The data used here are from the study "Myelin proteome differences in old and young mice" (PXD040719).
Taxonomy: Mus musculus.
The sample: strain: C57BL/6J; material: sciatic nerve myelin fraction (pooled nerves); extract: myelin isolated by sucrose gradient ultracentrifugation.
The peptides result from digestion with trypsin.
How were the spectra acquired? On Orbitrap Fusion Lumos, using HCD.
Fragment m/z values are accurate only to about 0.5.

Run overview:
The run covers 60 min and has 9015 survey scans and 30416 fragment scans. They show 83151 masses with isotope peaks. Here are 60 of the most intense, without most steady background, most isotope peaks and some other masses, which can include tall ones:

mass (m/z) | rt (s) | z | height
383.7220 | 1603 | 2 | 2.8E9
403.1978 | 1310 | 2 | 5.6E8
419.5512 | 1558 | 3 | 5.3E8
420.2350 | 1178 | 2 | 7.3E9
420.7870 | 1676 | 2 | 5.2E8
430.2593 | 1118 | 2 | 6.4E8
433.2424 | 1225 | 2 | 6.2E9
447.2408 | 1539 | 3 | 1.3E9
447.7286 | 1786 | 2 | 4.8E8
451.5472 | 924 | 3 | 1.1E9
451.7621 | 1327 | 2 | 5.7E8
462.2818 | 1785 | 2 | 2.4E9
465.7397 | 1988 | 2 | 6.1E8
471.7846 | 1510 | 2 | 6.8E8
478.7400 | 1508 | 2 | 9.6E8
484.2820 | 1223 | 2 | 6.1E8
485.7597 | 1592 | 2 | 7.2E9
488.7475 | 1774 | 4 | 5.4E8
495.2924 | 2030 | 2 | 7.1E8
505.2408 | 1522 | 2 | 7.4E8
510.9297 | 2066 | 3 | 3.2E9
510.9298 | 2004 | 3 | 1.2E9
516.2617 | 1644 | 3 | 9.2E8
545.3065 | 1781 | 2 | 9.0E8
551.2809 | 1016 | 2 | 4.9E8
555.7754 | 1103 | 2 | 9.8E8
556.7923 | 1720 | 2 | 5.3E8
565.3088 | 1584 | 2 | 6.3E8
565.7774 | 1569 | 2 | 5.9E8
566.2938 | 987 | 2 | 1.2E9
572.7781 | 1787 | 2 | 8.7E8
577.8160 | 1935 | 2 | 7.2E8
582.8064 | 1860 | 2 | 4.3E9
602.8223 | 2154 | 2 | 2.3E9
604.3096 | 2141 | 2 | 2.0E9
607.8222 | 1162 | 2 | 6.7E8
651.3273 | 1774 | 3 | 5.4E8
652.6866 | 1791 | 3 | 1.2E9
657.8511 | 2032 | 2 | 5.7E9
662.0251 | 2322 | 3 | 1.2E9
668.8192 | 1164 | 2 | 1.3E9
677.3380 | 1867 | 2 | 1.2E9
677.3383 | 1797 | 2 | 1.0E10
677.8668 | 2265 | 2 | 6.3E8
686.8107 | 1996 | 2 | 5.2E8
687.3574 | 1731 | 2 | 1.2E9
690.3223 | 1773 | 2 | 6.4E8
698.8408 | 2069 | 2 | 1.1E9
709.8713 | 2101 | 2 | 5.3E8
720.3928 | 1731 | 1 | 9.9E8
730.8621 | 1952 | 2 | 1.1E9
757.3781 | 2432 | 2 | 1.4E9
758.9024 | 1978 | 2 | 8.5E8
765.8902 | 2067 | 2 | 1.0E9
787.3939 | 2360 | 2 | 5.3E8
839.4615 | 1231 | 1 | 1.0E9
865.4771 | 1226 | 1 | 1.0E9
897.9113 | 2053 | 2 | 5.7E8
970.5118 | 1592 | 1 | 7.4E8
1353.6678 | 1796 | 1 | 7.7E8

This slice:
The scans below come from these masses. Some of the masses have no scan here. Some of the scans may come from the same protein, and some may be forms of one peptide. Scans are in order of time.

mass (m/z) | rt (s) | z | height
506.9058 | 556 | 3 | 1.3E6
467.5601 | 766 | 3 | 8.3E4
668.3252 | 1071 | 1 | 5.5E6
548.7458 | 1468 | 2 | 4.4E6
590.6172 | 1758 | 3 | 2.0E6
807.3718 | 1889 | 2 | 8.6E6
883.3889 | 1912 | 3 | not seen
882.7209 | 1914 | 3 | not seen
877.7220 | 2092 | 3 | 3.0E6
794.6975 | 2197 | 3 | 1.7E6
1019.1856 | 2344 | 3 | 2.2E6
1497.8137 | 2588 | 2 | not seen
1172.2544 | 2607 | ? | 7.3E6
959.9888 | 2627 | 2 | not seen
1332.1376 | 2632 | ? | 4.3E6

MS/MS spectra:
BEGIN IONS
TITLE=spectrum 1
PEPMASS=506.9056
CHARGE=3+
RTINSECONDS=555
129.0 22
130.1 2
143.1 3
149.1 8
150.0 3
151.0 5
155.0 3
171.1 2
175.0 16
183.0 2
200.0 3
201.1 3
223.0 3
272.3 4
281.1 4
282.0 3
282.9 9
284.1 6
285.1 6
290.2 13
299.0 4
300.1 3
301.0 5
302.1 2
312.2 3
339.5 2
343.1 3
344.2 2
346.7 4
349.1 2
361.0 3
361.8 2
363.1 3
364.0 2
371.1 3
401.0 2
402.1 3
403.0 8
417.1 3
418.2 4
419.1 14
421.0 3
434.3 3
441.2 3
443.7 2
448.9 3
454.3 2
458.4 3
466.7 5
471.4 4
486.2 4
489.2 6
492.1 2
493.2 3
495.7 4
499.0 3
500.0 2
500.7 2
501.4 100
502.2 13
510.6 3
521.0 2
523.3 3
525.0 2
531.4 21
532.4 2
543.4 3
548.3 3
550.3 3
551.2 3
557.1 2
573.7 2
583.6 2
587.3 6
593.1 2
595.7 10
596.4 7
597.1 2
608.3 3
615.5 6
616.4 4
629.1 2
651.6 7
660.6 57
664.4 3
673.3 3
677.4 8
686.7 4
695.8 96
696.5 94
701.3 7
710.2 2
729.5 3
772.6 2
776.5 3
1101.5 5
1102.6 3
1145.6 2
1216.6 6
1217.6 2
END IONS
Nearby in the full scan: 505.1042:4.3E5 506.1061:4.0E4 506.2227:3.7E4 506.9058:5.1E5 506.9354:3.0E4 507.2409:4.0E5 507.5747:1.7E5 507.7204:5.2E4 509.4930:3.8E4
Suggested sequence: KAEEERVEEEDR
Confidence in the match: 99%
Annotation: 175.0 y1, 290.2 y2, 419.1 y3, 501.4 precursor-H2O+++, 531.4 y8++, 548.3 y4, 587.3 b5, 595.7 y9++, 660.6 y10++, 677.4 y5, 695.8 y11++, 776.5 y6

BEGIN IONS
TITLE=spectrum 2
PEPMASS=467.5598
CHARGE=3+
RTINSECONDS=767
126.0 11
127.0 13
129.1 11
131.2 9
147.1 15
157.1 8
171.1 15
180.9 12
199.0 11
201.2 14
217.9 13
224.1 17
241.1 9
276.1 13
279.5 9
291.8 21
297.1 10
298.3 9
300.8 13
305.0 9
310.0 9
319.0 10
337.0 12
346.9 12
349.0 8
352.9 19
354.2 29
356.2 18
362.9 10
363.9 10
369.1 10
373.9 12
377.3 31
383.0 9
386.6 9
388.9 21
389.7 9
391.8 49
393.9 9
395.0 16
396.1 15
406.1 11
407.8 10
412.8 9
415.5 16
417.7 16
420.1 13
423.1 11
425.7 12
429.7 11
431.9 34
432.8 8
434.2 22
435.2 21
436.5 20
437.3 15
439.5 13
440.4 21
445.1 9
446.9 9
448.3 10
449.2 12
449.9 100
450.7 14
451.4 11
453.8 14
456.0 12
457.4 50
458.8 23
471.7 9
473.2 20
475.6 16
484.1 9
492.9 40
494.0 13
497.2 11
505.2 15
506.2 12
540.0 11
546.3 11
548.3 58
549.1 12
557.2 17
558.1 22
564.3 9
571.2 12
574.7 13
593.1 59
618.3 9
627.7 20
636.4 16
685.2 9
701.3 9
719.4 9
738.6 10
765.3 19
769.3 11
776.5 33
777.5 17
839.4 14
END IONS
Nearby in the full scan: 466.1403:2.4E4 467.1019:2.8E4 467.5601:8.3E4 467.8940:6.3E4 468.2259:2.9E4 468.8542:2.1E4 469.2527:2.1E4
Suggested sequence: ESAEAHGTIQTEK
Confidence in the match: 99%
Annotation: 147.1 y1, 276.1 y2, 377.3 y3, 388.9 y7++, 457.4 y8++, 492.9 y9++, 505.2 y4, 593.1 y11++, 618.3 y5, 636.4 y12++, 719.4 y6, 776.5 y7, 777.5 y7 iso1

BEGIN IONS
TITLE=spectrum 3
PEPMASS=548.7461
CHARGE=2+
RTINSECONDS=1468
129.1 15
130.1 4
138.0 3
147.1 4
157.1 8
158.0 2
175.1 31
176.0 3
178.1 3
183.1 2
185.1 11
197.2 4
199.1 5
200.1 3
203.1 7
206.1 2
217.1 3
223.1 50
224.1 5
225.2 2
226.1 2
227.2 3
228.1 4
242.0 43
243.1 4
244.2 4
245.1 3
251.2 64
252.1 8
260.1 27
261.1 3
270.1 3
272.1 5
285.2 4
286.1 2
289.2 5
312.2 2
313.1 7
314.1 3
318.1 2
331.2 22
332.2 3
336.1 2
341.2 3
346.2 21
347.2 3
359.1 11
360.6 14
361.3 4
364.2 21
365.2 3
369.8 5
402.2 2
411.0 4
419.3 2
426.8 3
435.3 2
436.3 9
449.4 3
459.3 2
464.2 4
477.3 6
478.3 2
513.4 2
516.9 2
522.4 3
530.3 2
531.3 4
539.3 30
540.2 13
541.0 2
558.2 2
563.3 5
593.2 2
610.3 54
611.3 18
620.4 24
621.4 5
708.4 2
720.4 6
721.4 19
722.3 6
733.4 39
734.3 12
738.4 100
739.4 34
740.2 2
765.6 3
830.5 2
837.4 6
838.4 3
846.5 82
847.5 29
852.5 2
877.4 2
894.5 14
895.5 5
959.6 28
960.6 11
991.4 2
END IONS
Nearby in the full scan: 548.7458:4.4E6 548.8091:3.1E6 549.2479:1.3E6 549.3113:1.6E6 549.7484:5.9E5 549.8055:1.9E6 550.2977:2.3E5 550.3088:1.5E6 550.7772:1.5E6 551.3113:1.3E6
Suggested sequence: DSGVQACFNR
Confidence in the match: 99%
Annotation: 157.1 y1-H2O, 175.1 a2 or y1, 185.1 b2-H2O, 203.1 b2, 242.0 b3-H2O, 260.1 b3, 272.1 y2-NH3, 289.2 y2, 331.2 a4, 341.2 b4-H2O, 359.1 b4, 436.3 y3, 459.3 a5, 530.3 a6, 539.3 y4, 540.2 y4 iso1, 610.3 y5, 611.3 y5 iso1, 721.4 y6-NH3, 722.3 y6-NH3 iso1, 738.4 y6, 739.4 y6 iso1, 837.4 y7, 838.4 y7 iso1, 894.5 y8, 895.5 y8 iso1

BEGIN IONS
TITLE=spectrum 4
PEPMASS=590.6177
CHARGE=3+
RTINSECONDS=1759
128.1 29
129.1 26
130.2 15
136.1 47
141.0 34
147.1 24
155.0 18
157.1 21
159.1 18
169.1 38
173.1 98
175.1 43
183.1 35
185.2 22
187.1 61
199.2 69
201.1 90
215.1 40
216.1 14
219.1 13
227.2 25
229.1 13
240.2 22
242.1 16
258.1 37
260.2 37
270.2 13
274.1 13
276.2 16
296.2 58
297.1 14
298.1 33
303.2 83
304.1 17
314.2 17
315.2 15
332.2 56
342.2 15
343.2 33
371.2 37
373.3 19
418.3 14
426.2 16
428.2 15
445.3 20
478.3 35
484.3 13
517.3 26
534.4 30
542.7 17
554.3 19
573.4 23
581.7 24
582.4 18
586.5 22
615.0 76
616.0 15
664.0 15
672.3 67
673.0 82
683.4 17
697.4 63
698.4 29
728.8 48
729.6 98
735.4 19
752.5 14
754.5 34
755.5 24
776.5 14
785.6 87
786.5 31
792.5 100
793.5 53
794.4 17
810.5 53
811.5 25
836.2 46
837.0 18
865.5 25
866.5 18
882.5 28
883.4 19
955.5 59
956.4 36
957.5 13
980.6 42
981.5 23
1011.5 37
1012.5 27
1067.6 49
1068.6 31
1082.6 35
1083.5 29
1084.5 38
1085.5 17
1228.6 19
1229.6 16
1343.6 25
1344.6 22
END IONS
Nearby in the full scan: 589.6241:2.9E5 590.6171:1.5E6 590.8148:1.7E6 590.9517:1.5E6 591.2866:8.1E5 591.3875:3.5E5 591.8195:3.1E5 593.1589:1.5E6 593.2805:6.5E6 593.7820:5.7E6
Suggested sequence: VTLLDGSEYGCDVDKR
Confidence in the match: 99%
Annotation: 136.1 Imm-Y, 173.1 a2, 175.1 y1, 183.1 b2-H2O, 201.1 b2, 296.2 b3-H2O, 303.2 y2, 314.2 b3, 418.3 y3, 478.3 y8++, 517.3 y4, 542.7 y9++, 586.5 y10++, 615.0 y11++, 672.3 y12++, 728.8 y13++, 735.4 y6, 776.5 y14-H2O++, 785.6 y14++, 792.5 y7, 793.5 y7 iso1, 836.2 y15++, 955.5 y8, 956.4 y8 iso1, 1084.5 y9, 1085.5 y9 iso1, 1228.6 y11, 1229.6 y11 iso1, 1343.6 y12, 1344.6 y12 iso1

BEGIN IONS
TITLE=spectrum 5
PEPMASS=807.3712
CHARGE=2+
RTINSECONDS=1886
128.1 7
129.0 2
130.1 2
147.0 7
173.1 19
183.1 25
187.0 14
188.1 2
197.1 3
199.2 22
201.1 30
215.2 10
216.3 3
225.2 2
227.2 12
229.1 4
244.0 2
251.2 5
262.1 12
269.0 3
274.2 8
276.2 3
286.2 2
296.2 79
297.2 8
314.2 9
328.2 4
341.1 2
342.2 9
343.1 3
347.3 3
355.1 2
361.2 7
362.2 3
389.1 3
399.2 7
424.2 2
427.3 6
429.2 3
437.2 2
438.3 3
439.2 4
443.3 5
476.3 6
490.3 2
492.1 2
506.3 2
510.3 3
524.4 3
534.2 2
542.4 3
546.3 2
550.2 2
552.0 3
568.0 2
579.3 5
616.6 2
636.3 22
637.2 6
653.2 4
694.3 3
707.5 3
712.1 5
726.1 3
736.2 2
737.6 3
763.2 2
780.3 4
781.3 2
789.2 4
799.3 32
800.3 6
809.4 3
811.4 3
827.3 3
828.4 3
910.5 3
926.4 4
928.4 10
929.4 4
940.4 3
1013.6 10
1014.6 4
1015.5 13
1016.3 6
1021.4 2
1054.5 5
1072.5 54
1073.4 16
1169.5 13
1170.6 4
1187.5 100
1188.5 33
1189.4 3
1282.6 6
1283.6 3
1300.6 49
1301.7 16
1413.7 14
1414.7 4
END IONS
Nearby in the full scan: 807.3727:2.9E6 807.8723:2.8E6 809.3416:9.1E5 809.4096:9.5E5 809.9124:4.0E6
Against scan 4, the neutral mass is about 156.10 Da lighter. The peaks in common include scan 4's b2 and b3. Shifted by that mass: that scan's y3 to 262.1 (y2 here), y4 to 361.2 (y3 here), y6 to 579.3 (y5 here), y7 to 636.3 (y6 here), y8 to 799.3 (y7 here).
Suggested sequence: VTLLDGSEYGCDVDK
Confidence in the match: 99%
Annotation: 173.1 a2, 183.1 b2-H2O, 201.1 b2, 262.1 y2, 286.2 a3, 296.2 b3-H2O, 314.2 b3, 361.2 y3, 427.3 b4, 476.3 y4, 524.4 b5-H2O, 542.4 b5, 579.3 y5, 636.3 y6, 637.2 y6 iso1, 799.3 y7, 800.3 y7 iso1, 910.5 y8-H2O, 928.4 y8, 929.4 y8 iso1, 1015.5 y9, 1016.3 y9 iso1, 1054.5 y10-H2O, 1072.5 y10, 1073.4 y10 iso1, 1169.5 y11-H2O, 1187.5 y11, 1188.5 y11 iso1, 1282.6 y12-H2O, 1300.6 y12, 1301.7 y12 iso1, 1413.7 y13, 1414.7 y13 iso1

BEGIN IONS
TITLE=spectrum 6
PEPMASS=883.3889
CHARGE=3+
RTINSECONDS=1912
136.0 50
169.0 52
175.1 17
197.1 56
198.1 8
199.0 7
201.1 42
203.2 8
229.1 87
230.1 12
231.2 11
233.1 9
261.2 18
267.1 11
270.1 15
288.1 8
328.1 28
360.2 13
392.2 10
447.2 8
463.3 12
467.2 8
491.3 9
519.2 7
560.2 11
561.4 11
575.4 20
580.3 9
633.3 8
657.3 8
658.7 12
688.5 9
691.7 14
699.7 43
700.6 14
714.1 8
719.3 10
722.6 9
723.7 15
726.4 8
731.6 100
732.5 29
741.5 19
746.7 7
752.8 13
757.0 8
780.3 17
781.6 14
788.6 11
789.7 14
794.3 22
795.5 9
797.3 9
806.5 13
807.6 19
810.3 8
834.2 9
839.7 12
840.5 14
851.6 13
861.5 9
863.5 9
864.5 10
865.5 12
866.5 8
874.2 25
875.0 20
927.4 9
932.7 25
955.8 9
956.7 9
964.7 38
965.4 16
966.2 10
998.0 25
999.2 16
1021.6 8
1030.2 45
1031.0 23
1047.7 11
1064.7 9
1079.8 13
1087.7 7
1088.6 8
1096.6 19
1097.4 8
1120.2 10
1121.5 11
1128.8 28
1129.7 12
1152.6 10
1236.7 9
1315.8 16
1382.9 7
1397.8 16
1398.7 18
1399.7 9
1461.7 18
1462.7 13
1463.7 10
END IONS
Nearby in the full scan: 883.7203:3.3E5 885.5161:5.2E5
Suggested sequence: VEYPVMYSTDPENGHM(ox)FNCIQR picked at isotope +2
Confidence in the match: 70%
Close rivals: VEYPVMYSTDPEN(deam)GHM(ox)FNCIQR picked at isotope +1, probability 30%
Annotation (best match): 136.0 Imm-Y, 175.1 y1, 201.1 a2, 229.1 b2, 392.2 b3, 519.2 y4, 560.2 y14+++ or a5, 561.4 y9++, 633.3 y5, 714.1 y18-H2O+++, 719.3 b6, 731.6 y12++, 780.3 y6, 839.7 y14++, 864.5 b7-H2O, 927.4 y7, 964.7 y16++, 1030.2 y17++, 1064.7 b18++ or y8, 1079.8 y18++, 1121.5 y9, 1236.7 b21++, 1461.7 y12, 1462.7 y12 iso1

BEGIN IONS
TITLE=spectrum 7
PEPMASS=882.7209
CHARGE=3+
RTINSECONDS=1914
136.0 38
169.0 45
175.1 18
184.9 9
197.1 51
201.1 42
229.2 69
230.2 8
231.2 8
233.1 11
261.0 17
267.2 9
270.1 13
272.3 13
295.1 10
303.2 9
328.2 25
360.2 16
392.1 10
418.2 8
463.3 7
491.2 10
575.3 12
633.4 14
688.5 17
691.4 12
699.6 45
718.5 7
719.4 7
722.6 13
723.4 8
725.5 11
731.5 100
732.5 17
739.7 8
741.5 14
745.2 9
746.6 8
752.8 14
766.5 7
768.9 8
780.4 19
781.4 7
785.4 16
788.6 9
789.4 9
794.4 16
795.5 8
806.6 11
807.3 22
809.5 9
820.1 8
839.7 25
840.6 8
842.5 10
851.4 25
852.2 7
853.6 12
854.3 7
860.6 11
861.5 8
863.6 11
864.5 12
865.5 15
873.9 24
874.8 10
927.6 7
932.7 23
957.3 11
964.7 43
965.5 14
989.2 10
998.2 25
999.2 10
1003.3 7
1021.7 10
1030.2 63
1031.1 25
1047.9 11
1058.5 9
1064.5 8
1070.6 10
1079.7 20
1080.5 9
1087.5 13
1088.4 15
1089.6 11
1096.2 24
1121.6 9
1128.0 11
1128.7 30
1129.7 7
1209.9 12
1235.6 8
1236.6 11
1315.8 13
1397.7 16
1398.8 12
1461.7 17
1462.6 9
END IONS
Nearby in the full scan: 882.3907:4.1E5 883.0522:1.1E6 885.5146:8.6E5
Suggested sequence: VEYPVMYSTDPENGHM(ox)FNCIQR
Confidence in the match: 99%
Annotation: 136.0 Imm-Y, 175.1 y1, 201.1 a2, 229.2 b2, 303.2 y2, 392.1 b3, 633.4 y5, 731.5 y12++, 780.4 y6, 781.4 y6 iso1, 839.7 y14++, 860.6 b15++, 864.5 b7-H2O, 927.6 y7, 964.7 y16++, 1030.2 y17++, 1070.6 b9 or y18-H2O++, 1079.7 y18++, 1121.6 y9, 1128.0 y19++, 1209.9 y20++, 1235.6 y10, 1236.6 b21++, 1461.7 y12, 1462.6 y12 iso1

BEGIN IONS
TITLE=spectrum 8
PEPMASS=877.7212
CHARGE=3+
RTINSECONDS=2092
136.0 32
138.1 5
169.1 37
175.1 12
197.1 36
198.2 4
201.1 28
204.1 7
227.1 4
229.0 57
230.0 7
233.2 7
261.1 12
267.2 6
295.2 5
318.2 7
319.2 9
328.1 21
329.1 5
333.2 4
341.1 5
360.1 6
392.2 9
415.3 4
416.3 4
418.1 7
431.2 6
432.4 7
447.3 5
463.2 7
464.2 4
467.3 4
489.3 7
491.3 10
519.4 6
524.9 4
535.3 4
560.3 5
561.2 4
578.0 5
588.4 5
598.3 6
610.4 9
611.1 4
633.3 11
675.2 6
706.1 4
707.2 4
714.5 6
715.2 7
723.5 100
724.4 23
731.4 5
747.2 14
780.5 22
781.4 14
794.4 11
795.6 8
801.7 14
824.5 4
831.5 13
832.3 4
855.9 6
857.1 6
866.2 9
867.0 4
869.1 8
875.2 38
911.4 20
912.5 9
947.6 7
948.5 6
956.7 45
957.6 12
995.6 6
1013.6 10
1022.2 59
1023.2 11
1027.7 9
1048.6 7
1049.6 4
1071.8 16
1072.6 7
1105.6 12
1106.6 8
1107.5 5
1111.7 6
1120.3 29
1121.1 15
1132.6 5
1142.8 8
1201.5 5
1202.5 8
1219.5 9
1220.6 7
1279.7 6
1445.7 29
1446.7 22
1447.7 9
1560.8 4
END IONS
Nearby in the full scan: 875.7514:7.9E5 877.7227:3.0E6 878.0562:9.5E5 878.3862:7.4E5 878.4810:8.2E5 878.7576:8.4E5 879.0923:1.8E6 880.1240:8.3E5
Suggested sequence: VEYPVMYSTDPENGHMFNCIQR picked at isotope +1
Confidence in the match: 95%
Annotation: 136.0 Imm-Y, 175.1 y1, 201.1 a2, 229.0 b2, 392.2 b3, 416.3 y3, 489.3 b4, 519.4 y4, 524.9 y8++, 588.4 b5, 610.4 y10++, 633.3 y5, 723.5 y12++, 747.2 y19+++, 780.5 y6, 781.4 y6 iso1, 801.7 y20+++, 831.5 y14++, 866.2 y15-H2O++, 875.2 y15++, 911.4 y7, 912.5 y7 iso1, 956.7 y16++, 1022.2 y17++, 1048.6 y8, 1049.6 y8 iso1, 1071.8 y18++, 1105.6 y9, 1106.6 y9 iso1, 1120.3 y19++, 1219.5 y10, 1220.6 y10 iso1, 1445.7 y12, 1446.7 y12 iso1, 1560.8 y13

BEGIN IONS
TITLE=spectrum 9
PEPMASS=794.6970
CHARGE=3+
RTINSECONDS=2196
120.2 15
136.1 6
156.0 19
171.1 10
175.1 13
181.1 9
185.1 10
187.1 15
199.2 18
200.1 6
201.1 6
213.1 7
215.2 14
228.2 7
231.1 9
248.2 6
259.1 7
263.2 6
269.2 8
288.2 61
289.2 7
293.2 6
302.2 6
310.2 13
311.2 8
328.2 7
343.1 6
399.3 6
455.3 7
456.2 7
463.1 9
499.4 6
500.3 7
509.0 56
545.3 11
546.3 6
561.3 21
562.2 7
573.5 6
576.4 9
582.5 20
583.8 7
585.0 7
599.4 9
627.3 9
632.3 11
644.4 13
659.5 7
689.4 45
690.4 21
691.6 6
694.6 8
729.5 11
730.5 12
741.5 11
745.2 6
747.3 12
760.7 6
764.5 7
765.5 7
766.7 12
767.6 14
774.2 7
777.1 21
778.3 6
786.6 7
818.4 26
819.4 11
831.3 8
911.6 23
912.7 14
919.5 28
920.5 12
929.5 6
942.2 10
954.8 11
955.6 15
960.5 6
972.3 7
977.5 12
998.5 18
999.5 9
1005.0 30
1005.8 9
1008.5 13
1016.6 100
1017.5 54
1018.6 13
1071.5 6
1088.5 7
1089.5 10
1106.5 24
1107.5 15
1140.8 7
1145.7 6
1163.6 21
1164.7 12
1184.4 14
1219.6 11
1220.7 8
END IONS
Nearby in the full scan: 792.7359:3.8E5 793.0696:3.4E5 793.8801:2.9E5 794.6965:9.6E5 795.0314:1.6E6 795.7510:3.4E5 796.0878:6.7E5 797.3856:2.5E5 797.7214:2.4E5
Suggested sequence: VDSDNLCTEEIFPTEGAGTDLR
Confidence in the match: 99%
Annotation: 120.2 Imm-F, 175.1 y1, 187.1 a2, 215.2 b2, 288.2 y2, 302.2 b3, 399.3 b4-H2O, 509.0 y10++, 561.3 y5, 562.2 y5 iso1, 582.5 y11++, 627.3 b6-NH3, 632.3 y6, 644.4 b6, 689.4 y7, 690.4 y7 iso1, 747.3 b7, 818.4 y8 or y15++, 831.3 b8-NH3, 911.6 b17++, 919.5 y9, 920.5 y9 iso1, 960.5 b9-NH3, 977.5 b9, 998.5 y10-H2O, 1016.6 y10, 1017.5 y10 iso1, 1088.5 b10-H2O, 1089.5 b10-NH3, 1106.5 b10, 1107.5 b10 iso1, 1163.6 y11, 1164.7 y11 iso1, 1219.6 b11, 1220.7 b11 iso1

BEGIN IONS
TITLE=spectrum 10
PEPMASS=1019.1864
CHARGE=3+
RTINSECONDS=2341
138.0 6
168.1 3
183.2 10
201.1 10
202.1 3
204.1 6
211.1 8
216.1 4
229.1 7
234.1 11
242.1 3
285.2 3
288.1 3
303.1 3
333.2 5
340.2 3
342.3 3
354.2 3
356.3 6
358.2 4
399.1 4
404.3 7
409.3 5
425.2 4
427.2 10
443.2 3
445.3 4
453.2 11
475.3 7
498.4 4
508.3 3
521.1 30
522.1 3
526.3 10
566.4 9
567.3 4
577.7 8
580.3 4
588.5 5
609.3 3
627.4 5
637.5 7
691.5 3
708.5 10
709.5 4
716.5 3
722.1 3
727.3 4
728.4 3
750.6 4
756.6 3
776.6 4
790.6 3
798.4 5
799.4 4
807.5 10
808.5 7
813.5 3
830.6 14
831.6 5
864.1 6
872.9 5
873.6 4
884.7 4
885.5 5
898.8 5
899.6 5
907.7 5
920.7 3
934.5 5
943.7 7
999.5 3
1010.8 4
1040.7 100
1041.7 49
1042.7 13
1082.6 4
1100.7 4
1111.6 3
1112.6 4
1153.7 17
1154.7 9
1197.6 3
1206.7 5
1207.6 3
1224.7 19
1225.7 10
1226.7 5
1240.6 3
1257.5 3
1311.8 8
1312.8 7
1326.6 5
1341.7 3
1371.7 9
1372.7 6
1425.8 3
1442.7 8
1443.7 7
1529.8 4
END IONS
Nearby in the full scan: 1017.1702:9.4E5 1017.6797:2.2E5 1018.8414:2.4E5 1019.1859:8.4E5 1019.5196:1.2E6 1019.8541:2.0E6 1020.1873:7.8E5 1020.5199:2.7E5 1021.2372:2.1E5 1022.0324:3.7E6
Suggested sequence: EVESVTPEHCIFASNTSALPINQIAAVSK
Confidence in the match: 98%
Annotation: 201.1 a2, 211.1 b2-H2O, 229.1 b2, 234.1 y2, 333.2 y3, 340.2 b3-H2O, 358.2 b3, 404.3 y4, 427.2 b4-H2O, 445.3 b4, 475.3 y5, 521.1 y10++, 526.3 b5-H2O, 577.7 y11++, 588.5 y6, 627.4 b6-H2O, 716.5 y7, 807.5 y16++, 830.6 y8, 831.6 y8 iso1, 943.7 y9, 1040.7 y10, 1041.7 y10 iso1, 1111.6 b10, 1153.7 y11, 1154.7 y11 iso1, 1224.7 y12, 1225.7 y12 iso1, 1311.8 y13, 1312.8 y13 iso1, 1371.7 b12, 1372.7 b12 iso1, 1442.7 b13, 1443.7 b13 iso1, 1529.8 b14

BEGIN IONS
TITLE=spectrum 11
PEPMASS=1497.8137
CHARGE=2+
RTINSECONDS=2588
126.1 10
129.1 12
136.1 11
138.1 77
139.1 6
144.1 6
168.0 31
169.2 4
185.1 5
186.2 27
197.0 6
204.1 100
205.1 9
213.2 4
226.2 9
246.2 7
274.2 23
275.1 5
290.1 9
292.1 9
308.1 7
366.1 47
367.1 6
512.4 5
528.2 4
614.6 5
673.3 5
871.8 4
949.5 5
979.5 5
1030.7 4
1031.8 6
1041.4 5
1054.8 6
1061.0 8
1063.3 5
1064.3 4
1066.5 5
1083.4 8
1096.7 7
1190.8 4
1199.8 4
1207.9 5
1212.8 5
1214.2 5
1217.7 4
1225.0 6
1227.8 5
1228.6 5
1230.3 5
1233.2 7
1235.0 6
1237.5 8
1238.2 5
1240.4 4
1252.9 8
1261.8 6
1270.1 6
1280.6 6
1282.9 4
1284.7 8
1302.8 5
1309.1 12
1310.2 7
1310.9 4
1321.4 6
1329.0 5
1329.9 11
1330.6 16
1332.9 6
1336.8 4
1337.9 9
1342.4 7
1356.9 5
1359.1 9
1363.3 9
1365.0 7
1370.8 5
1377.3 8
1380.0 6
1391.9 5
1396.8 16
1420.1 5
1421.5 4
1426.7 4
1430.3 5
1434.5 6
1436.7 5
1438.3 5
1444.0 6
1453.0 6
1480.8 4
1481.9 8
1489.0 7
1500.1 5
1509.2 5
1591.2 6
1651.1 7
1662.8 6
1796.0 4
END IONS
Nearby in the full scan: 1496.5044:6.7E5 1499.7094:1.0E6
Suggested sequence: no peptide assigned

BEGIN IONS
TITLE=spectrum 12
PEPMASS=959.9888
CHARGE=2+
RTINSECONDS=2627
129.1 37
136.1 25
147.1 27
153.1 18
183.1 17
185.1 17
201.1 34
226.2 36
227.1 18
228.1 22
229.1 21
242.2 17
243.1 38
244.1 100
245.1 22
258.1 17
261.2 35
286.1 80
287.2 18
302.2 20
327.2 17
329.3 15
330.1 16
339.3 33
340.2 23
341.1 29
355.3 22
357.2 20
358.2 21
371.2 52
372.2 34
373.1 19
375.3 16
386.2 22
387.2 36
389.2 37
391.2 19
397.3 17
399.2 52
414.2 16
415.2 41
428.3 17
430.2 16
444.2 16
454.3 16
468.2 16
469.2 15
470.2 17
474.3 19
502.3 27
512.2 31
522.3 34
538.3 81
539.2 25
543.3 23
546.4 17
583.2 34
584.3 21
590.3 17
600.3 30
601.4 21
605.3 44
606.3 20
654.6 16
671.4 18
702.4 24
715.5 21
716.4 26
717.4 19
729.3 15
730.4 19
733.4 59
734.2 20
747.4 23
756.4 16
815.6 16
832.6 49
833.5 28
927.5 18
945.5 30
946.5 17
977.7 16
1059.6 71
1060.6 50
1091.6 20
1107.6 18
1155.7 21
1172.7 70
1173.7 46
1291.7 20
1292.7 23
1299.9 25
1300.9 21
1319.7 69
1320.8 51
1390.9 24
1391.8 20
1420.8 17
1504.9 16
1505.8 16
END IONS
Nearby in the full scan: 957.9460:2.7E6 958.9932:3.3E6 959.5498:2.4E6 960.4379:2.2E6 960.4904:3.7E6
Suggested sequence: GDLENAFLNLVQCIQNK
Confidence in the match: 99%
Annotation: 129.1 y1-H2O, 147.1 y1, 243.1 y2-H2O, 244.1 y2-NH3, 258.1 a3, 261.2 y2, 286.1 b3, 371.2 y3-H2O, 387.2 a4, 389.2 y3, 397.3 b4-H2O, 415.2 b4, 502.3 y4, 512.2 b5-NH3, 583.2 b6-NH3, 600.3 b6, 605.3 y5, 606.3 y5 iso1, 716.4 y6-NH3, 729.3 b7-H2O, 730.4 b7-NH3, 733.4 y6, 734.2 y6 iso1, 747.4 b7, 832.6 y7, 833.5 y7 iso1, 945.5 y8, 946.5 y8 iso1, 1059.6 y9, 1060.6 y9 iso1, 1172.7 y10, 1173.7 y10 iso1, 1319.7 y11, 1320.8 y11 iso1, 1390.9 y12, 1391.8 y12 iso1, 1504.9 y13, 1505.8 y13 iso1

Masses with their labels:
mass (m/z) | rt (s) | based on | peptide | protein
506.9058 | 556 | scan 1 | KAEEERVEEEDR | Epb41l3
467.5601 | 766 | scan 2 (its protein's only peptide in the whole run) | ESAEAHGTIQTEK | Krt222 (or a close relative) (rests on one peptide)
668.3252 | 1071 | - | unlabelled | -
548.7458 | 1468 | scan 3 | DSGVQACFNR | Gnai1
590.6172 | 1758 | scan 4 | VTLLDGSEYGCDVDKR | Epb41l3
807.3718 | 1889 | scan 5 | VTLLDGSEYGCDVDK | Epb41l3
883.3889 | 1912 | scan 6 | VEYPVMYSTDPENGHM(ox)FNCIQR picked at isotope +2 (uncertain) | Mgst3
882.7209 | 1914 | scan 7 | VEYPVMYSTDPENGHM(ox)FNCIQR | Mgst3
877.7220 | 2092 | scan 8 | VEYPVMYSTDPENGHMFNCIQR picked at isotope +1 | Mgst3
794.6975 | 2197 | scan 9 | VDSDNLCTEEIFPTEGAGTDLR | Ndufs1
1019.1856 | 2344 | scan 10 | EVESVTPEHCIFASNTSALPINQIAAVSK | Hadha
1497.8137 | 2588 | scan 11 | unlabelled | -
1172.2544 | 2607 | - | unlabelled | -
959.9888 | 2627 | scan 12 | GDLENAFLNLVQCIQNK | Anxa2
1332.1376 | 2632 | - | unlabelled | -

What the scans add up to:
- Scans 1, 4 and 5: 3 peptides of Band 4.1-like protein 3 (Epb41l3, Q9WV92). These scans cover residues 122-137 and 499-510 of its 929 residues.